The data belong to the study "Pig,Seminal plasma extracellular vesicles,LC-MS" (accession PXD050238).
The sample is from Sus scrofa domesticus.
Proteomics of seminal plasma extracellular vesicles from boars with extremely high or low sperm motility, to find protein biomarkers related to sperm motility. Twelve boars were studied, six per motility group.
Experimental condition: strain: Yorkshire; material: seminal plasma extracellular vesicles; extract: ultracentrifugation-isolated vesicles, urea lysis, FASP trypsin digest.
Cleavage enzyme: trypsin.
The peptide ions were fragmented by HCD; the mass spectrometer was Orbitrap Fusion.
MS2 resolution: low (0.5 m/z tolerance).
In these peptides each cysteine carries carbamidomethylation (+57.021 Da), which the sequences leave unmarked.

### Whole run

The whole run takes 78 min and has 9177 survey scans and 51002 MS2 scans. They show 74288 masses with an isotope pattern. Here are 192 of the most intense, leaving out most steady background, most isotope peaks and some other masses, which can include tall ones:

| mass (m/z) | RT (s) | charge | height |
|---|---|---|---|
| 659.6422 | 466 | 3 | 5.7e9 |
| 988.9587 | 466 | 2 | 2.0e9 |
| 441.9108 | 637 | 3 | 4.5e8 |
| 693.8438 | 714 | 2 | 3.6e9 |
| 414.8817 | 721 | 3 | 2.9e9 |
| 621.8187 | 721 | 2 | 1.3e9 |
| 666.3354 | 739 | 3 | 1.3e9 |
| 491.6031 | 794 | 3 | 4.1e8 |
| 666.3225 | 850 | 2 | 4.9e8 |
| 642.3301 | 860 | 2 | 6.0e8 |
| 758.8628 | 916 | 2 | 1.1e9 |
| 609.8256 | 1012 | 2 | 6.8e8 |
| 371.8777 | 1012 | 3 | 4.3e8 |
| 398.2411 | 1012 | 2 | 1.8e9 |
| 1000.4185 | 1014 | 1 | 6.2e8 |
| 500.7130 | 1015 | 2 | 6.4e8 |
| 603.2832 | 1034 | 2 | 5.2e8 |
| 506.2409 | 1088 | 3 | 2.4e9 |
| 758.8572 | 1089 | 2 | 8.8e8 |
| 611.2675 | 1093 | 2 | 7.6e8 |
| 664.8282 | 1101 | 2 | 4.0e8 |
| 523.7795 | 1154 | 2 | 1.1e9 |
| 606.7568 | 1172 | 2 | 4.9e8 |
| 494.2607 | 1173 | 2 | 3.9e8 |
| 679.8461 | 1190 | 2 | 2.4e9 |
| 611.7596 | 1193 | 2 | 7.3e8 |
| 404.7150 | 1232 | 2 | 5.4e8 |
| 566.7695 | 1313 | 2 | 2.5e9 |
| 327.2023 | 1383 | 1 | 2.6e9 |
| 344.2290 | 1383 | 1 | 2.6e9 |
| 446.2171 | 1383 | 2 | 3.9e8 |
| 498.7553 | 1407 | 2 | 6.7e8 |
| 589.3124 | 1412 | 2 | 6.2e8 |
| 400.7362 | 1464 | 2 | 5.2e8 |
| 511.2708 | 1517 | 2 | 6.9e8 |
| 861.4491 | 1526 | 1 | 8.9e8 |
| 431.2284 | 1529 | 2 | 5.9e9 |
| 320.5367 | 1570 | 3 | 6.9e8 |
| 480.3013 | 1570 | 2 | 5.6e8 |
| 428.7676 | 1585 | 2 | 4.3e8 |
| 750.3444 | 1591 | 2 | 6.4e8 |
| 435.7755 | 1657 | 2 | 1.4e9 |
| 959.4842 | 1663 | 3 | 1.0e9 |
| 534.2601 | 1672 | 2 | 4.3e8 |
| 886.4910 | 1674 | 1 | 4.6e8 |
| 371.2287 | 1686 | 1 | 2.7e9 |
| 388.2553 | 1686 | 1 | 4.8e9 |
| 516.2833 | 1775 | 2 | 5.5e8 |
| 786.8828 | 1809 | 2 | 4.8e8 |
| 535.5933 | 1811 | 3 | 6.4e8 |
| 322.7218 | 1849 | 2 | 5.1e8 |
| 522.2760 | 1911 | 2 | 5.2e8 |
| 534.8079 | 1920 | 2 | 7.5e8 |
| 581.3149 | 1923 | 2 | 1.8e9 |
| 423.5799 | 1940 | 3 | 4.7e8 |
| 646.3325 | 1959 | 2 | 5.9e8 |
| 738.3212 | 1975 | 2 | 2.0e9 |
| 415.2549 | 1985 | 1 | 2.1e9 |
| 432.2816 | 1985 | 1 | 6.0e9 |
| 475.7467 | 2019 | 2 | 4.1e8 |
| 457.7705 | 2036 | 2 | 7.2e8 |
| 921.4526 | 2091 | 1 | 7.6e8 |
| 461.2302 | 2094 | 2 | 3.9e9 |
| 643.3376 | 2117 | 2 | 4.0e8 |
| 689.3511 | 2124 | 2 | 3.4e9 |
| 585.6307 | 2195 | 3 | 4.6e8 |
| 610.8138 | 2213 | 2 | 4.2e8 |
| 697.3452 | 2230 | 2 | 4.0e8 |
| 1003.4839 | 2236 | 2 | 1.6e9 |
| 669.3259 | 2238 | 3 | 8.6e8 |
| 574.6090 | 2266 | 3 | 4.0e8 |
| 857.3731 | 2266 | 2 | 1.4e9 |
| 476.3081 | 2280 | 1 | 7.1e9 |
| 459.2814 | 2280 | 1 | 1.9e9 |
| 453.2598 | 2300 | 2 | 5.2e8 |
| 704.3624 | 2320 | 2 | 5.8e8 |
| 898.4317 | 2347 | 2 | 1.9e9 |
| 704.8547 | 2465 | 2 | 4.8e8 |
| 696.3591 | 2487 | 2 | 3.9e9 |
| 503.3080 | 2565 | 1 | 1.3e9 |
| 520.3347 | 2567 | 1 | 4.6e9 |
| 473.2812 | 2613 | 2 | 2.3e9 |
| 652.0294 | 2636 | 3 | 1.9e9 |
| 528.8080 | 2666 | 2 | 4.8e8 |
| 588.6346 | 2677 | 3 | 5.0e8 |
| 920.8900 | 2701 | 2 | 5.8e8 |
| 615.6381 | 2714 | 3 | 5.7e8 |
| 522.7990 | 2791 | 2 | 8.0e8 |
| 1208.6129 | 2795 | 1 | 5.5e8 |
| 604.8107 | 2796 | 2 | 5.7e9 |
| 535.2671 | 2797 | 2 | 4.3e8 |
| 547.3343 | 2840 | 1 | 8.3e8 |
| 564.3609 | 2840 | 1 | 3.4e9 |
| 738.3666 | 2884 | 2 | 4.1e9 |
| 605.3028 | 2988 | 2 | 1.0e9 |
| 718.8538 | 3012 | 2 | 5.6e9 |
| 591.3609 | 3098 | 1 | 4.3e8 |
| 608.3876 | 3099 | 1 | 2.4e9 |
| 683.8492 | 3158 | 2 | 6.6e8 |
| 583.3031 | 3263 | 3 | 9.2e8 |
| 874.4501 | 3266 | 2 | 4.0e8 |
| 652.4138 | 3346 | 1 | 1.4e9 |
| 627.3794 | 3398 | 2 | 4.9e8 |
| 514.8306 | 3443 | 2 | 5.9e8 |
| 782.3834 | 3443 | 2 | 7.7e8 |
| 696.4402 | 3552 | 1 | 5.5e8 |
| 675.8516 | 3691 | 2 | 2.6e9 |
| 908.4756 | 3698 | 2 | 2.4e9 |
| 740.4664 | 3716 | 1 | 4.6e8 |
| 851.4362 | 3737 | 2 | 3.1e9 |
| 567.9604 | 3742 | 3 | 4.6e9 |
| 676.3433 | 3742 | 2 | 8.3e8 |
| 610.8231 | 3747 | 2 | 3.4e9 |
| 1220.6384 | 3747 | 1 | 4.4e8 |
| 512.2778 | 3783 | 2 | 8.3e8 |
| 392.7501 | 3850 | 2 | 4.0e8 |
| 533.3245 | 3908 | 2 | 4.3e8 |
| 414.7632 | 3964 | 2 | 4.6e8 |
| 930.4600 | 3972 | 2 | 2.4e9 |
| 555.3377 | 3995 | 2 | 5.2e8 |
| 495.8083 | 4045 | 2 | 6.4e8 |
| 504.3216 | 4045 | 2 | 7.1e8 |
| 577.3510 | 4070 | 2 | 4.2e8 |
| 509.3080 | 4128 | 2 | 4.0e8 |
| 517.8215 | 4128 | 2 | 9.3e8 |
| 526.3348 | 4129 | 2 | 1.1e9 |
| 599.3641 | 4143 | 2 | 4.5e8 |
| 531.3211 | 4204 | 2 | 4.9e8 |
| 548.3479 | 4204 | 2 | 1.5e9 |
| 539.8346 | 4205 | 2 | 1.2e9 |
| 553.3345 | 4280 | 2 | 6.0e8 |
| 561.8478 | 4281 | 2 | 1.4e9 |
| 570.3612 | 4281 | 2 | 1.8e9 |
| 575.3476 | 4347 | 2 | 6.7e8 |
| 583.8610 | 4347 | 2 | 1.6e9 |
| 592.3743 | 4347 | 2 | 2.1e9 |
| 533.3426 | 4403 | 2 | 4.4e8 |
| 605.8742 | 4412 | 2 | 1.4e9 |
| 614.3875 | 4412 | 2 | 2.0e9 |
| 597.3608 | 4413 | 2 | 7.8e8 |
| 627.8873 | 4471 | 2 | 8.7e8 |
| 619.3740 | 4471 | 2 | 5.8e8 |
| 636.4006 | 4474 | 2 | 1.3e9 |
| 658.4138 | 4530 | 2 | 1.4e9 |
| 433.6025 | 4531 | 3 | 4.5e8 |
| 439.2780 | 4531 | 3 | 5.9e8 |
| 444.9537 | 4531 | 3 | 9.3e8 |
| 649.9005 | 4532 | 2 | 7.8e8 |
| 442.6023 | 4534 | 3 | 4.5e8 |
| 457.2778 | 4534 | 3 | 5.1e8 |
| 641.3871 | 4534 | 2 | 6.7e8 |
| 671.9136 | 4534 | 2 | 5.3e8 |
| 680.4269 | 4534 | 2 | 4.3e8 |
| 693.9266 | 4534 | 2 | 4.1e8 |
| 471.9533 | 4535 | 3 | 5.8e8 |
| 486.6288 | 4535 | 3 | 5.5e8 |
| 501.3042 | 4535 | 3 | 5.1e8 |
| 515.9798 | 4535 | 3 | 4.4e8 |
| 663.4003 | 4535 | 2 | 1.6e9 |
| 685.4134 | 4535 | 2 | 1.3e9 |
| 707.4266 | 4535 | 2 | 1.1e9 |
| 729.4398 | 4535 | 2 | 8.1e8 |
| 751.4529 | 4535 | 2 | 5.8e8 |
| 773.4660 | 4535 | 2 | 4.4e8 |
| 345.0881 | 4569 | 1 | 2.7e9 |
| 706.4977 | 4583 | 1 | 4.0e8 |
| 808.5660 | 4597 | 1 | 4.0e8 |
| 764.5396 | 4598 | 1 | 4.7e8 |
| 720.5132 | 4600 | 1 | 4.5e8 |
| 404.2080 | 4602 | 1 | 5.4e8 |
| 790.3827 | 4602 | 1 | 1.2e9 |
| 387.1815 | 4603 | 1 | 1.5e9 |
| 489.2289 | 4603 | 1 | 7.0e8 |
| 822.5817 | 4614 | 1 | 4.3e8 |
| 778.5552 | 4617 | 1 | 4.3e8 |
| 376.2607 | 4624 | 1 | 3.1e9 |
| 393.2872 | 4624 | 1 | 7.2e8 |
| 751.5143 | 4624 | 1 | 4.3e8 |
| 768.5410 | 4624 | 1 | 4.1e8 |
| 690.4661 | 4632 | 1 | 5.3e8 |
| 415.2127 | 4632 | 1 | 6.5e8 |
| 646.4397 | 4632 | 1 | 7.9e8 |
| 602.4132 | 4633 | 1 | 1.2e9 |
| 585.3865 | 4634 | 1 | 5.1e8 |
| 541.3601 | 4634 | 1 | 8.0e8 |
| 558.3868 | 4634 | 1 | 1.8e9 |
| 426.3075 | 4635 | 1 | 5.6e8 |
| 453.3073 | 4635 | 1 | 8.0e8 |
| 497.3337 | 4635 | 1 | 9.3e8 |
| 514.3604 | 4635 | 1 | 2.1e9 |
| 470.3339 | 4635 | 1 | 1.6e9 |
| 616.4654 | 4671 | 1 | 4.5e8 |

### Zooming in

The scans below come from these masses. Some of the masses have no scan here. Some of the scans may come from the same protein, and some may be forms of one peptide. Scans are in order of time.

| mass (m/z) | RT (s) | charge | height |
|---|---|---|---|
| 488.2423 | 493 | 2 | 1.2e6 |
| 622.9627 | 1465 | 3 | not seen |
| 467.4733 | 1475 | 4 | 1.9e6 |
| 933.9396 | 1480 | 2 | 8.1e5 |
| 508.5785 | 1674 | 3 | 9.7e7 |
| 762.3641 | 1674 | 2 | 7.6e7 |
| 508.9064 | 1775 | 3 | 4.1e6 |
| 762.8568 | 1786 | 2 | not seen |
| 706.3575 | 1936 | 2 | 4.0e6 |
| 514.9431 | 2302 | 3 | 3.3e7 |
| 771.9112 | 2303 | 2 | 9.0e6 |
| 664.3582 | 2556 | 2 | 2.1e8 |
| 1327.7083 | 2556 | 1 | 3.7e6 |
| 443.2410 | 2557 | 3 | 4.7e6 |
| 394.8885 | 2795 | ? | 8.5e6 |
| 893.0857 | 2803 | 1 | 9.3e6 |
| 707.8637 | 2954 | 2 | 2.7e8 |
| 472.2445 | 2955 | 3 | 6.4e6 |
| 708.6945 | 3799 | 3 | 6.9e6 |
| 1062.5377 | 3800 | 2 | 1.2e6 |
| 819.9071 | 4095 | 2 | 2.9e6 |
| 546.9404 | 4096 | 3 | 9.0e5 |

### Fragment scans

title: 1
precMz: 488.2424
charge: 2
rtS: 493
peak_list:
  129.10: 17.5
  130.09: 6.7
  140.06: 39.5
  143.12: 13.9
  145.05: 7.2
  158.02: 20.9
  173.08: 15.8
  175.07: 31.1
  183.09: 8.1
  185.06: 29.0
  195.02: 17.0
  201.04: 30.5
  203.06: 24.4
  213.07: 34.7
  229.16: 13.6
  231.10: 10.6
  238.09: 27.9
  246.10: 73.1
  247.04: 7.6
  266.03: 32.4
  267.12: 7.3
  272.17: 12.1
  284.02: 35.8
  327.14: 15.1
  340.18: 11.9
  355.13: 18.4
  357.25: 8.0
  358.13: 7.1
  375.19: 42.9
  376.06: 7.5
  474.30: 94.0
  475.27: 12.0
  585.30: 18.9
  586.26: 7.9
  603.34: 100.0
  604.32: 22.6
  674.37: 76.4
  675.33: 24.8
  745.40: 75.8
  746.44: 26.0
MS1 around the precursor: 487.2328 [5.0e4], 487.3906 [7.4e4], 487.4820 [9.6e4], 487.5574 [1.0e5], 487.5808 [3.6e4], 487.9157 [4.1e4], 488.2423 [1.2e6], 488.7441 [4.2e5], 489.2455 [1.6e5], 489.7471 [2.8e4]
Assignments: y1-NH3 at 158.02, y1 at 175.07, a2 at 203.06, b2-H2O at 213.07, y2-NH3 at 229.16, b2 at 231.10, y2 at 246.10, b4-H2O at 355.13, y3-H2O at 357.25, y3 at 375.19, y3 isotope at 376.06, y4 at 474.30, y4 isotope at 475.27, y5-H2O at 585.30, y5 at 603.34, y5 isotope at 604.32, y6 at 674.37, y6 isotope at 675.33, y7 at 745.40, y7 isotope at 746.44
Best candidate: ETAAEVEAR - very high
From: Lactotransferrin (LTF, P14632)

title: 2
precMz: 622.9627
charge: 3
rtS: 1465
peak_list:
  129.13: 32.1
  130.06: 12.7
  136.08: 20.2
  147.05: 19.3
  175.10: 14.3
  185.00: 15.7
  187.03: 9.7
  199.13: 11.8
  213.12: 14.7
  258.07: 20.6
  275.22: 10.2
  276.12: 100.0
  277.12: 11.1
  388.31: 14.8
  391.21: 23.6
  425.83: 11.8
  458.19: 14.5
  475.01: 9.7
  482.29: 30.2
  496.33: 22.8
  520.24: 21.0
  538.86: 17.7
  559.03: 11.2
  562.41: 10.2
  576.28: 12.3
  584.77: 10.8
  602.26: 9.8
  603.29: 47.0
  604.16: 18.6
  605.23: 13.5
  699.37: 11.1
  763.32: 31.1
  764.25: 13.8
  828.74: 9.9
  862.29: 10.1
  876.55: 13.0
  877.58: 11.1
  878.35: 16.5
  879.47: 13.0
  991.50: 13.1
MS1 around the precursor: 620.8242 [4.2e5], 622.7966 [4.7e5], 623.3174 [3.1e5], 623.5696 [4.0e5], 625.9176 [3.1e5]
Assignments: immonium Y at 136.08, y1 at 175.10, b2 at 187.03, y2 at 276.12, y3 at 391.21, b4 at 458.19, b8²⁺ at 496.33, y5 at 603.29, y5 isotope at 604.16, y6 at 763.32, y6 isotope at 764.25, b7 at 878.35, b8 at 991.50
Best candidate: ADRDKYELLCPDN(deam)TR - very high
From: Lactotransferrin (LTF, P14632)

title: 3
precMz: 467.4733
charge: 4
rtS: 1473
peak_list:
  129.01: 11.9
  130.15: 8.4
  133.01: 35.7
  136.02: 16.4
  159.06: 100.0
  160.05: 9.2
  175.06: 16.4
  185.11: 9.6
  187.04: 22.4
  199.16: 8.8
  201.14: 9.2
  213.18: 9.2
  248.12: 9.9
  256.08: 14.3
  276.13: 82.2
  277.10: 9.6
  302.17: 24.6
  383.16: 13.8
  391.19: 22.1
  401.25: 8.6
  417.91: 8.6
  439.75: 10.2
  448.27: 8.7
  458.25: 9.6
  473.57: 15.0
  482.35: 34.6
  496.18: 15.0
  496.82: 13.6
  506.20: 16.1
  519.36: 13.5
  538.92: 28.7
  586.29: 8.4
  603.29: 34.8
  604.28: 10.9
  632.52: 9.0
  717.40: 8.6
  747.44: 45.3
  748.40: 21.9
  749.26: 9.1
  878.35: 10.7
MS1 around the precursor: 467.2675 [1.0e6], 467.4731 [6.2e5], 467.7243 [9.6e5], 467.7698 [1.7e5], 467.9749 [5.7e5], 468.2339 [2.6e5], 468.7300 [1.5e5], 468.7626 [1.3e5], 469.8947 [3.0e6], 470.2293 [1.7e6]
Same neutral mass as scan 2, at another charge and at about the same time. Shared peaks include that scan's b2, b4, b7, b8²⁺, y1, y2, y3 and y5.
Assignments: immonium Y at 136.02, a2 at 159.06, y1 at 175.06, b2 at 187.04, y2 at 276.13, y5²⁺ at 302.17, y3 at 391.19, b7²⁺ at 439.75, b4 at 458.25, b8²⁺ at 496.18, y4 at 506.20, b5 at 586.29, y5 at 603.29, y5 isotope at 604.28, b7 at 878.35
Best candidate: ADRDKYELLCPDN(deam)TR - very high
From: Lactotransferrin (LTF, P14632)

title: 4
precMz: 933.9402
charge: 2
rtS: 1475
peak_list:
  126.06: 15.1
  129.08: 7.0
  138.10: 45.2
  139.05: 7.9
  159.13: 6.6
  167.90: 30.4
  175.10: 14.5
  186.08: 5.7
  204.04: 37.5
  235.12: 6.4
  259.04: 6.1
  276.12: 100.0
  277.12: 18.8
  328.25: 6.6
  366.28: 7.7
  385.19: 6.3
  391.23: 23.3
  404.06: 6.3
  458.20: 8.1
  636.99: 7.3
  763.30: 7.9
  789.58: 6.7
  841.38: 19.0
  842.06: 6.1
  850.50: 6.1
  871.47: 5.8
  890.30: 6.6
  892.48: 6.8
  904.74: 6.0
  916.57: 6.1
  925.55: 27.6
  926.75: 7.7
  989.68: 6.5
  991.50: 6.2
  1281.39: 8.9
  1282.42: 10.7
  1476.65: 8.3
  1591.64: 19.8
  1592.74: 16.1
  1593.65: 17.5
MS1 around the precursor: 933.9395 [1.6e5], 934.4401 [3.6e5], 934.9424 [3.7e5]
The same neutral mass as scan 2, at another charge and at about the same time. Shared peaks include scan 2's b4, b8, y1, y2, y3 and y6.
Assignments: a2 at 159.13, y1 at 175.10, y2-NH3 at 259.04, y2 at 276.12, y3 at 391.23, b4 at 458.20, y6 at 763.30, y13²⁺ at 841.38, a7 at 850.50, b8 at 991.50, y10 at 1281.39, b12 at 1476.65, b13 at 1591.64, b13 isotope at 1592.74
Best candidate: ADRDKYELLCPDN(deam)TR - very high
From: Lactotransferrin (LTF, P14632)

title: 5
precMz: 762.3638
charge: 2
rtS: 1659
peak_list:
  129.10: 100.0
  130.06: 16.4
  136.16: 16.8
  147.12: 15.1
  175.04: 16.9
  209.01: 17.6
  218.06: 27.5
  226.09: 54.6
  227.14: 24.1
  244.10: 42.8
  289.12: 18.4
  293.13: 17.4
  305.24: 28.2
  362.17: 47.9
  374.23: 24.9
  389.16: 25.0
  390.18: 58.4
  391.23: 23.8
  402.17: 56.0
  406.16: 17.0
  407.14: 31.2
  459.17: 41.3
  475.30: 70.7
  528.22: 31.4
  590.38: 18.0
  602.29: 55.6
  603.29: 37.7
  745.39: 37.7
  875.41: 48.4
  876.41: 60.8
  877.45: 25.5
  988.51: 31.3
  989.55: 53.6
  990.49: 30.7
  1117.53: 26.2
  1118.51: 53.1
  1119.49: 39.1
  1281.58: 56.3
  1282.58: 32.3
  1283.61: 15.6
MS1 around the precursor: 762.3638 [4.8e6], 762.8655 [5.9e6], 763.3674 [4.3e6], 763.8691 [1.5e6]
Assignments: immonium Y at 136.16, y1 at 175.04, b2-H2O at 226.09, b2 at 244.10, b3-H2O at 389.16, y3 at 390.18, b3 at 407.14, y5 at 602.29, b6-NH3 at 745.39, y7 at 875.41, y8 at 988.51, y9 at 1117.53
Best candidate: DKYELLCPDNTR - very high
From: Lactotransferrin (LTF, P14632)

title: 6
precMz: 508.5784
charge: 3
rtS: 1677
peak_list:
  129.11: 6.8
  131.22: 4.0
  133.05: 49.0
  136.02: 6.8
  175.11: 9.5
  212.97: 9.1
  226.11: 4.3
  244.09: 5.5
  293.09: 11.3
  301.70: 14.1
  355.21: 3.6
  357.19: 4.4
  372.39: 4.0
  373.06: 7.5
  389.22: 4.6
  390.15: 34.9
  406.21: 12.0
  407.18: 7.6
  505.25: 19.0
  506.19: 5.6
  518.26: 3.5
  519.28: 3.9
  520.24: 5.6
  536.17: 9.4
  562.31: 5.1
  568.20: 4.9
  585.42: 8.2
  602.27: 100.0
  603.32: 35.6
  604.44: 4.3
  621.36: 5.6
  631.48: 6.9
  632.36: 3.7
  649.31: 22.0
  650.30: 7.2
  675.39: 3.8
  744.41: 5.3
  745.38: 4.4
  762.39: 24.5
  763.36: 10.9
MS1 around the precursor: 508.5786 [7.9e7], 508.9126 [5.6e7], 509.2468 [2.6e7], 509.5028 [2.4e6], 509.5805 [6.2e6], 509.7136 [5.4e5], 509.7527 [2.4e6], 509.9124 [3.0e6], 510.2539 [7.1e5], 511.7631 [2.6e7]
Same neutral mass as scan 5, at another charge and at about the same time. The peaks in common include scan 5's b2, y1, y3 and y5.
Assignments: immonium Y at 136.02, y1 at 175.11, b2-H2O at 226.11, b2 at 244.09, y5²⁺ at 301.70, b3-H2O at 389.22, y3 at 390.15, y4 at 505.25, y4 isotope at 506.19, b4-H2O at 518.26, b4-NH3 at 519.28, b4 at 536.17, y5 at 602.27, y5 isotope at 603.32, a5 at 621.36, b5 at 649.31, b5 isotope at 650.30, b11²⁺ at 675.39, b6 or y6 at 762.39
Best candidate: DKYELLCPDNTR - very high
From: Lactotransferrin (LTF, P14632)

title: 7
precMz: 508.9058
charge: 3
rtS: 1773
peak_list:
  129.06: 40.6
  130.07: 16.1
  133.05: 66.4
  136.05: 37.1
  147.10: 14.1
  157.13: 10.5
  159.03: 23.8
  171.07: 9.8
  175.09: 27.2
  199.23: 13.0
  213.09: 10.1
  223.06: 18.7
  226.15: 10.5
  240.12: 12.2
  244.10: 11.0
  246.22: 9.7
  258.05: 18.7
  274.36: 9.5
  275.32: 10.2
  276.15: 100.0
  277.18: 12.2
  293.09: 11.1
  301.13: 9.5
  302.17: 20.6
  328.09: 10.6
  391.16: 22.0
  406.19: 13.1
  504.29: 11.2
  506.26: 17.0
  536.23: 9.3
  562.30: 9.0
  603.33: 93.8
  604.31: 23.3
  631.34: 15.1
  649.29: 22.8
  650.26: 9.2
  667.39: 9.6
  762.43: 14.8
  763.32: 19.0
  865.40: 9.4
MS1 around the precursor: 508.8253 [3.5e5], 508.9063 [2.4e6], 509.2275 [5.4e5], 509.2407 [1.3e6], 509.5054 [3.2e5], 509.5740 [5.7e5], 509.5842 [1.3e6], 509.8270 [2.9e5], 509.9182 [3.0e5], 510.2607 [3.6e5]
Relative to scan 6, this peptide measures about 0.98 Da heavier. The peaks in common include scan 6's b2, b4, b5, y1 and y5²⁺.
Assignments: immonium Y at 136.05, y1-H2O at 157.13, y1 at 175.09, b2-H2O at 226.15, b2 at 244.10, y2 at 276.15, y5²⁺ at 302.17, y3 at 391.16, y4 at 506.26, b4 at 536.23, y5 at 603.33, y5 isotope at 604.31, b5-H2O at 631.34, b5 at 649.29, b5 isotope at 650.26, b6 at 762.43, y6 at 763.32
Best candidate: DKYELLCPDN(deam)TR - very high
From: Lactotransferrin (LTF, P14632)

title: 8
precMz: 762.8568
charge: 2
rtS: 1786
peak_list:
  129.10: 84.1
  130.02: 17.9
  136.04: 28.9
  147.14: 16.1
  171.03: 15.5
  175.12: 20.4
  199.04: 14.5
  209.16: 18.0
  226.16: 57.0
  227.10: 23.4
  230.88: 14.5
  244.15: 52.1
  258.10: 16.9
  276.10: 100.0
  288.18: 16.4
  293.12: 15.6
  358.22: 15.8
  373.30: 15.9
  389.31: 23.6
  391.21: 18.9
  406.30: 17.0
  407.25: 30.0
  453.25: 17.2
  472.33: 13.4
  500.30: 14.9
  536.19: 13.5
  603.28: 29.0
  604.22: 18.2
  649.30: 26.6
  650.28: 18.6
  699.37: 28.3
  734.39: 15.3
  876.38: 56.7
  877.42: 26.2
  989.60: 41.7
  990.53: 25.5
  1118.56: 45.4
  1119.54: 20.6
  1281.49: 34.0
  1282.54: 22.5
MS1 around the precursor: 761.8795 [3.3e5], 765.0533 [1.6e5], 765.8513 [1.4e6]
Same neutral mass as scan 7, in a different charge state and at about the same time. The peaks in common include that scan's b2, b4, b5, y1, y2, y3 and y5.
Assignments: immonium Y at 136.04, y1 at 175.12, b2-H2O at 226.16, b2 at 244.15, y2-H2O at 258.10, y2 at 276.10, b3-H2O at 389.31, y3 at 391.21, b3 at 407.25, b4 at 536.19, y5 at 603.28, b5 at 649.30, a6 at 734.39, y7 at 876.38, y7 isotope at 877.42, y8 at 989.60, y8 isotope at 990.53, y9 at 1118.56, y9 isotope at 1119.54, y10 at 1281.49, y10 isotope at 1282.54
Best candidate: DKYELLCPDN(deam)TR - very high
From: Lactotransferrin (LTF, P14632)

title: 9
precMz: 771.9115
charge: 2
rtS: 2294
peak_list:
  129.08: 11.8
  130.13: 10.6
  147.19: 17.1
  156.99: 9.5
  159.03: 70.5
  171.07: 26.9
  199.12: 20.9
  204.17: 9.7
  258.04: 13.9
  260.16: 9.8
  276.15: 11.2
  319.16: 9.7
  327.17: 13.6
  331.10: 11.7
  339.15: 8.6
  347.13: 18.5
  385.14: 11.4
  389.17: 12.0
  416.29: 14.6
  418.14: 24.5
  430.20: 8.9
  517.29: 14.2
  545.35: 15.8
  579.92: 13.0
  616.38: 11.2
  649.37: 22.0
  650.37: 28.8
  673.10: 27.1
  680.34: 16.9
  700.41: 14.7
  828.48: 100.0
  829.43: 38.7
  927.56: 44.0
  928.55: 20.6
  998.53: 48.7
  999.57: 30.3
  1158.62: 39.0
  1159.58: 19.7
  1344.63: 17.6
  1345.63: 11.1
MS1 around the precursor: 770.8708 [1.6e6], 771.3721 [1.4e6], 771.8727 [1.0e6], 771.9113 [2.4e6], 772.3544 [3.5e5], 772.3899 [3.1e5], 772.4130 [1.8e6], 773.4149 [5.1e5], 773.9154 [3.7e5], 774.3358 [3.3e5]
Assignments: y1-H2O at 129.08, y1 at 147.19, immonium W at 159.03, a2 at 171.07, b2 at 199.12, b3 at 385.14, y3 at 416.29, a4 at 517.29, y4 or b4 at 545.35, y10²⁺ at 579.92, b5 at 616.38, y11²⁺ at 673.10, y7 at 828.48, y7 isotope at 829.43, y8 at 927.56, y8 isotope at 928.55, y9 or b9 at 998.53, y10 at 1158.62, y10 isotope at 1159.58, y11 at 1344.63, y11 isotope at 1345.63
Best candidate: VVWCAVGPEELRK - very high
From: Lactotransferrin (LTF, P14632)

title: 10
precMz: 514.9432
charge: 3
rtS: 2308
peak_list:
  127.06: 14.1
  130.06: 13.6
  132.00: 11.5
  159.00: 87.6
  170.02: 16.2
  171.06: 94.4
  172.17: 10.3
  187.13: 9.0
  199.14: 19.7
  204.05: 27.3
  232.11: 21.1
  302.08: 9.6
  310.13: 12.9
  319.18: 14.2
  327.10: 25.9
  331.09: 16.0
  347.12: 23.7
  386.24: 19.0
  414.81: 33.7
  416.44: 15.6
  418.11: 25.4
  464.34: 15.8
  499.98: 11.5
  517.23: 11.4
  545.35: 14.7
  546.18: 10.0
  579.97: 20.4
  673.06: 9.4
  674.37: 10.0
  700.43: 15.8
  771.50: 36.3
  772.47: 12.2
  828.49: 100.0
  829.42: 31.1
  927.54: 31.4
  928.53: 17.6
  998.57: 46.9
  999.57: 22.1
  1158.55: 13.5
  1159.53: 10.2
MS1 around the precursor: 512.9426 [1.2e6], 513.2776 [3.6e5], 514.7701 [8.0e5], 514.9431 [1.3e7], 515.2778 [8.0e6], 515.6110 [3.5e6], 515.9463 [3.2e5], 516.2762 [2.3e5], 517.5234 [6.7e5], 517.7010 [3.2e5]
The same neutral mass as scan 9, in a different charge state and at about the same time. Recurring here: scan 9's b2, y3, y7, y8, y10, y10²⁺ and y11²⁺.
Assignments: y1-NH3 at 130.06, immonium W at 159.00, a2 at 171.06, b2 at 199.14, y8³⁺ at 310.13, y6²⁺ at 386.24, y7²⁺ at 414.81, y3 at 416.44, y8²⁺ at 464.34, y9²⁺ or b9²⁺ at 499.98, y4 at 545.35, y10²⁺ at 579.97, y11²⁺ at 673.06, y5 at 674.37, y6 at 771.50, y7 at 828.49, y7 isotope at 829.42, y8 at 927.54, y8 isotope at 928.53, y9 at 998.57, y9 isotope at 999.57, y10 at 1158.55, y10 isotope at 1159.53
Best candidate: VVWCAVGPEELRK - very high
From: Lactotransferrin (LTF, P14632)

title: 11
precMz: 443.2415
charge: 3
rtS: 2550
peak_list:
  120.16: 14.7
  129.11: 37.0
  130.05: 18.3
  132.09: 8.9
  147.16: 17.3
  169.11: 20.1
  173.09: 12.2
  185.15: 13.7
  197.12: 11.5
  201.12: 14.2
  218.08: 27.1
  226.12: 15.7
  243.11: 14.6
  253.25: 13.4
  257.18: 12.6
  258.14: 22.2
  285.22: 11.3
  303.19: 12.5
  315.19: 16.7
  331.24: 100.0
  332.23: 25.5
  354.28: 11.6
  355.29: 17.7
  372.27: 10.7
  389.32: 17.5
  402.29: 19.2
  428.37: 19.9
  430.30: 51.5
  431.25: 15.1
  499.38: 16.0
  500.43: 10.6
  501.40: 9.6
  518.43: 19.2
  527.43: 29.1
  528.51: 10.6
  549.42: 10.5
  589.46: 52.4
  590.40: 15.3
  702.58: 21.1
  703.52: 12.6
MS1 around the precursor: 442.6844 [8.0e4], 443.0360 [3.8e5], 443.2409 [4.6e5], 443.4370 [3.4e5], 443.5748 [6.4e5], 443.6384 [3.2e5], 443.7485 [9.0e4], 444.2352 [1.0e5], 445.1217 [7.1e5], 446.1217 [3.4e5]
Assignments: y1-H2O at 129.11, y1 at 147.16, b2 at 218.08, y2-H2O at 257.18, a3 at 303.19, b3 at 331.24, y3-NH3 at 372.27, y3 at 389.32, b4 at 430.30, b4 isotope at 431.25, y9²⁺ or a5 at 499.38, y4 at 518.43, b5 or b10²⁺ at 527.43, y5 at 589.46, y5 isotope at 590.40, y6 at 702.58, y6 isotope at 703.52
Best candidate: CGLVPVLAENQK - very high
From: Lactotransferrin (LTF, P14632)

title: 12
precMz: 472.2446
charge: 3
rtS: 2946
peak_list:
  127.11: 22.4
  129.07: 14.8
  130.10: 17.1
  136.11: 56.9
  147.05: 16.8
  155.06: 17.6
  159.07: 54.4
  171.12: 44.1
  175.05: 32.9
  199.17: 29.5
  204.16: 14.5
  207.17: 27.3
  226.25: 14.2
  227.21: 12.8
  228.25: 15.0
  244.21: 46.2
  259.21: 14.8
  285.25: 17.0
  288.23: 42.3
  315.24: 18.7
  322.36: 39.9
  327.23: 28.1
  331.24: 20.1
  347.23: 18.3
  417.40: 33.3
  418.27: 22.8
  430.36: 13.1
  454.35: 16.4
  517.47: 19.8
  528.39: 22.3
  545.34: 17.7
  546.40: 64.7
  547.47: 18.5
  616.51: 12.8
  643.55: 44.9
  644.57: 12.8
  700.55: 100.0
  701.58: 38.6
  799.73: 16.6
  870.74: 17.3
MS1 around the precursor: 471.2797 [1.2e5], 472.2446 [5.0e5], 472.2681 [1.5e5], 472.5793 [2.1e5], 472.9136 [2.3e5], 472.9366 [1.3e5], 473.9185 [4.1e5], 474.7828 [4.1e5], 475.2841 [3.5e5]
Against scan 10, this peptide measures about 128.10 Da lighter. Recurring here: scan 10's b2. Moved by the same mass, divided by the ion's charge: that scan's y3 to 288.23 (y2 here), y4 to 417.40 (y3 here), y5 to 546.40 (y4 here), y6 to 643.55 (y5 here), y6²⁺ to 322.36 (y5²⁺ here).
Assignments: immonium W at 159.07, a2 at 171.12, y1 at 175.05, b2 at 199.17, y2 at 288.23, y5²⁺ at 322.36, y3 at 417.40, y4-H2O at 528.39, b4 at 545.34, y4 at 546.40, y4 isotope at 547.47, b5 at 616.51, y5 at 643.55, y5 isotope at 644.57, y6 at 700.55, y6 isotope at 701.58, y8 at 870.74
Best candidate: VVWCAVGPEELR - very high
From: Lactotransferrin (LTF, P14632)

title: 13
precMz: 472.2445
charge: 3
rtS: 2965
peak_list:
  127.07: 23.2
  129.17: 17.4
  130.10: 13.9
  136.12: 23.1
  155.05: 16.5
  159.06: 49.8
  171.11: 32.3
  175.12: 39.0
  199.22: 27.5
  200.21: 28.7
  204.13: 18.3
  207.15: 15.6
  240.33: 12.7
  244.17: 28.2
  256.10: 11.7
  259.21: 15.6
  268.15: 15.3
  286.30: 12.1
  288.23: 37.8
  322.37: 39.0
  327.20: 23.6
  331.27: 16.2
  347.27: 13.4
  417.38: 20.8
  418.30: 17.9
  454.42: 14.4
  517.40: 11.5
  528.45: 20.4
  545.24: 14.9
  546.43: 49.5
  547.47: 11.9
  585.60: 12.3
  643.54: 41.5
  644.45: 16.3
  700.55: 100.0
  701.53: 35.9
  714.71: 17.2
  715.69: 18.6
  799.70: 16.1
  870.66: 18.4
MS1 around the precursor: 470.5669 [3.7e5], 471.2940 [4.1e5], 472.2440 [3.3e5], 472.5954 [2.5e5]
The same precursor as scan 12 and at about the same time. Recurring here: scan 12's y1, y2, y3, y4, y5, y5²⁺, y6 and y8.
Assignments: immonium W at 159.06, a2 at 171.11, y1 at 175.12, b2 at 199.22, y2 at 288.23, y5²⁺ at 322.37, y3 at 417.38, a4 at 517.40, b4 at 545.24, y4 at 546.43, y4 isotope at 547.47, y5 at 643.54, y5 isotope at 644.45, y6 at 700.55, y6 isotope at 701.53, y7 at 799.70, y8 at 870.66
Best candidate: VVWCAVGPEELR - very high
From: Lactotransferrin (LTF, P14632)

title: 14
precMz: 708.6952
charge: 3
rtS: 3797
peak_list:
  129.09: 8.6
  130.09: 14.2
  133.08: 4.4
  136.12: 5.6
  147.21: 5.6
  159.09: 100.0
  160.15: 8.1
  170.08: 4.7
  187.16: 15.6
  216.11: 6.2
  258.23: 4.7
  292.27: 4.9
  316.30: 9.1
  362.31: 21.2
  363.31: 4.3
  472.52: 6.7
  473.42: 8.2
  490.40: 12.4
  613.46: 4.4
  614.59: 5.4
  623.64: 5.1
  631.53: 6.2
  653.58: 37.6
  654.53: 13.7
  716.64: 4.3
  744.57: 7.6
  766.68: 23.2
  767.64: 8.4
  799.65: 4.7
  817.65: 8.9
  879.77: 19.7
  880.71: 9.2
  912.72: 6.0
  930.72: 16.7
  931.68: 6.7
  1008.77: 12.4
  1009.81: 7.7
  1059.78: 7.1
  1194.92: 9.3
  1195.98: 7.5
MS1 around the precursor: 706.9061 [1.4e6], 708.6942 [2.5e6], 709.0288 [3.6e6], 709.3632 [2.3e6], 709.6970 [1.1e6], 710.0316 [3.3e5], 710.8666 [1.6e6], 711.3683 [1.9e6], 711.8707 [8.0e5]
Assignments: y1 at 147.21, immonium W at 159.09, y3 at 362.31, y3 isotope at 363.31, y4-H2O at 472.52, y4-NH3 at 473.42, y4 at 490.40, b11-H2O²⁺ at 614.59, b11²⁺ at 623.64, y5 at 653.58, y6 at 766.68, y6 isotope at 767.64, b8-H2O at 799.65, b8 at 817.65, y7 at 879.77, y7 isotope at 880.71, b9 at 930.72, b9 isotope at 931.68, y8 at 1008.77, y8 isotope at 1009.81, y9 at 1194.92, y9 isotope at 1195.98
Best candidate: SVN(deam)GKENSIWELLYQSQK - high / SVNGKEN(deam)SIWELLYQSQK - very low
The fragments leave the site open.
From: Lactotransferrin (LTF, P14632)

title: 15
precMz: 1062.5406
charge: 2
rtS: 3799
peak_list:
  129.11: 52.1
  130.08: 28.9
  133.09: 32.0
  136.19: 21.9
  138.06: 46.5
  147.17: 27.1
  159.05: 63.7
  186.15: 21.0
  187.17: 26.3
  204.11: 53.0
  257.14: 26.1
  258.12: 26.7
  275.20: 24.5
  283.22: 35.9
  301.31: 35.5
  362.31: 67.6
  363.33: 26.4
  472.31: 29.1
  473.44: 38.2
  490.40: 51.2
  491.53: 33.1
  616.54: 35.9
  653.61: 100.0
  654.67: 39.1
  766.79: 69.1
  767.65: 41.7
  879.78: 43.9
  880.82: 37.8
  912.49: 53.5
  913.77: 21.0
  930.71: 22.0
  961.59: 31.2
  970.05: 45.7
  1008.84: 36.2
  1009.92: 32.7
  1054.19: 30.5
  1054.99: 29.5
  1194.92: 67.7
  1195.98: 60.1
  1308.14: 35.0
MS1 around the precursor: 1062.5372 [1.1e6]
Same neutral mass as scan 14, at another charge and at about the same time. Shared peaks include that scan's y1, y3, y4, y5, y6, y7, y8 and y9.
Assignments: immonium Y at 136.19, y1 at 147.17, b2 at 187.17, y2 at 275.20, y3 at 362.31, y4 at 490.40, b6 at 616.54, y5 at 653.61, y5 isotope at 654.67, y6 at 766.79, y6 isotope at 767.65, y7 at 879.78, b9-NH3 at 913.77, b9 at 930.71, y8 at 1008.84, y9 at 1194.92, y9 isotope at 1195.98, y10 at 1308.14
Best candidate: SVN(deam)GKENSIWELLYQSQK - moderate / SVNGKEN(deam)SIWELLYQSQK - very low
The fragments leave the site open.
From: Lactotransferrin (LTF, P14632)

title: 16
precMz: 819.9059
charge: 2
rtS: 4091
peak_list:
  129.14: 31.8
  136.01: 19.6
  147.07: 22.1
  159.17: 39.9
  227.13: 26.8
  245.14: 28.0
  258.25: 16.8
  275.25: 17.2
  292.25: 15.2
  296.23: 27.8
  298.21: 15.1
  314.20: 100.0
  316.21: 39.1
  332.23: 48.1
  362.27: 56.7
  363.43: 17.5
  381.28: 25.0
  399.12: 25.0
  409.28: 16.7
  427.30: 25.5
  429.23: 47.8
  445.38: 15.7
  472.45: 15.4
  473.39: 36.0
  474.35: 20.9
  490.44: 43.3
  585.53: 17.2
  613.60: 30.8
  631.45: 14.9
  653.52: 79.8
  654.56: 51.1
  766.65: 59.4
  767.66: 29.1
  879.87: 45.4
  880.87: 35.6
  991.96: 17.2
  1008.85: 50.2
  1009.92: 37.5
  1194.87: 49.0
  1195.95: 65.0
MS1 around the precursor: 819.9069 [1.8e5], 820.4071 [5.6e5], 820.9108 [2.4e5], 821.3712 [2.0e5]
Relative to scan 14, the neutral mass is about 485.27 Da lighter. Recurring here: that scan's y1, y3, y4, y5, y6, y7, y8 and y9. Moved by the same mass: that scan's b8 to 332.23 (b3 here), b9 to 445.38 (b4 here).
Assignments: y1-H2O at 129.14, immonium Y at 136.01, y1 at 147.07, immonium W at 159.17, b2-H2O at 227.13, b2 at 245.14, y2-NH3 at 258.25, y2 at 275.25, b3-H2O at 314.20, b3 at 332.23, y3 at 362.27, y3 isotope at 363.43, b4-H2O at 427.30, b4 at 445.38, y4-H2O at 472.45, y4 at 490.44, b5 at 631.45, y5 at 653.52, y6 at 766.65, y6 isotope at 767.66, y7 at 879.87, y8 at 1008.85, y8 isotope at 1009.92, y9 at 1194.87
Best candidate: EN(deam)SIWELLYQSQK - very high
From: Lactotransferrin (LTF, P14632)

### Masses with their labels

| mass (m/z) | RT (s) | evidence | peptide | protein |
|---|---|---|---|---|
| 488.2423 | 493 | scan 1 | ETAAEVEAR | LTF |
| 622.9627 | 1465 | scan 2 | ADRDKYELLCPDN(deam)TR | LTF |
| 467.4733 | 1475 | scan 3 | ADRDKYELLCPDN(deam)TR | LTF |
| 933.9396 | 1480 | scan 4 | ADRDKYELLCPDN(deam)TR | LTF |
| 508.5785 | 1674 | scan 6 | DKYELLCPDNTR | LTF |
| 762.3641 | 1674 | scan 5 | DKYELLCPDNTR | LTF |
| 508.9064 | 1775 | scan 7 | DKYELLCPDN(deam)TR | LTF |
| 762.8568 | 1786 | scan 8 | DKYELLCPDN(deam)TR | LTF |
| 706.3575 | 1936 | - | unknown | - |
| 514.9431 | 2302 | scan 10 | VVWCAVGPEELRK | LTF |
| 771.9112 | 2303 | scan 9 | VVWCAVGPEELRK | LTF |
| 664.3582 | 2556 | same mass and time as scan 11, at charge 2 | CGLVPVLAENQK | LTF |
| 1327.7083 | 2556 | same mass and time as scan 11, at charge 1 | CGLVPVLAENQK | LTF |
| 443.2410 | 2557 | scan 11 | CGLVPVLAENQK | LTF |
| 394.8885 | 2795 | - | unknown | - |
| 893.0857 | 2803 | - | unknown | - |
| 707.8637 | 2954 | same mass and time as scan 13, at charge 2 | VVWCAVGPEELR | LTF |
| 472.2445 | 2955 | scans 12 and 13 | VVWCAVGPEELR | LTF |
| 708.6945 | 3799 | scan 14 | SVN(deam)GKENSIWELLYQSQK (site uncertain) | LTF |
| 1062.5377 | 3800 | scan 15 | SVN(deam)GKENSIWELLYQSQK (site uncertain) | LTF |
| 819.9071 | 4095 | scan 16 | EN(deam)SIWELLYQSQK | LTF |
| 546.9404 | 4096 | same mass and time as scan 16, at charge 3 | EN(deam)SIWELLYQSQK | LTF |

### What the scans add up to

- Scans 1, 2, 3, 4, 5, 6, 7, 8, 9, 10, 11, 12, 13, 14, 15 and 16: 8 peptides of Lactotransferrin (LTF, P14632). These scans cover residues 237-251, 274-291, 348-356, 360-372 and 420-431 of its 704 residues.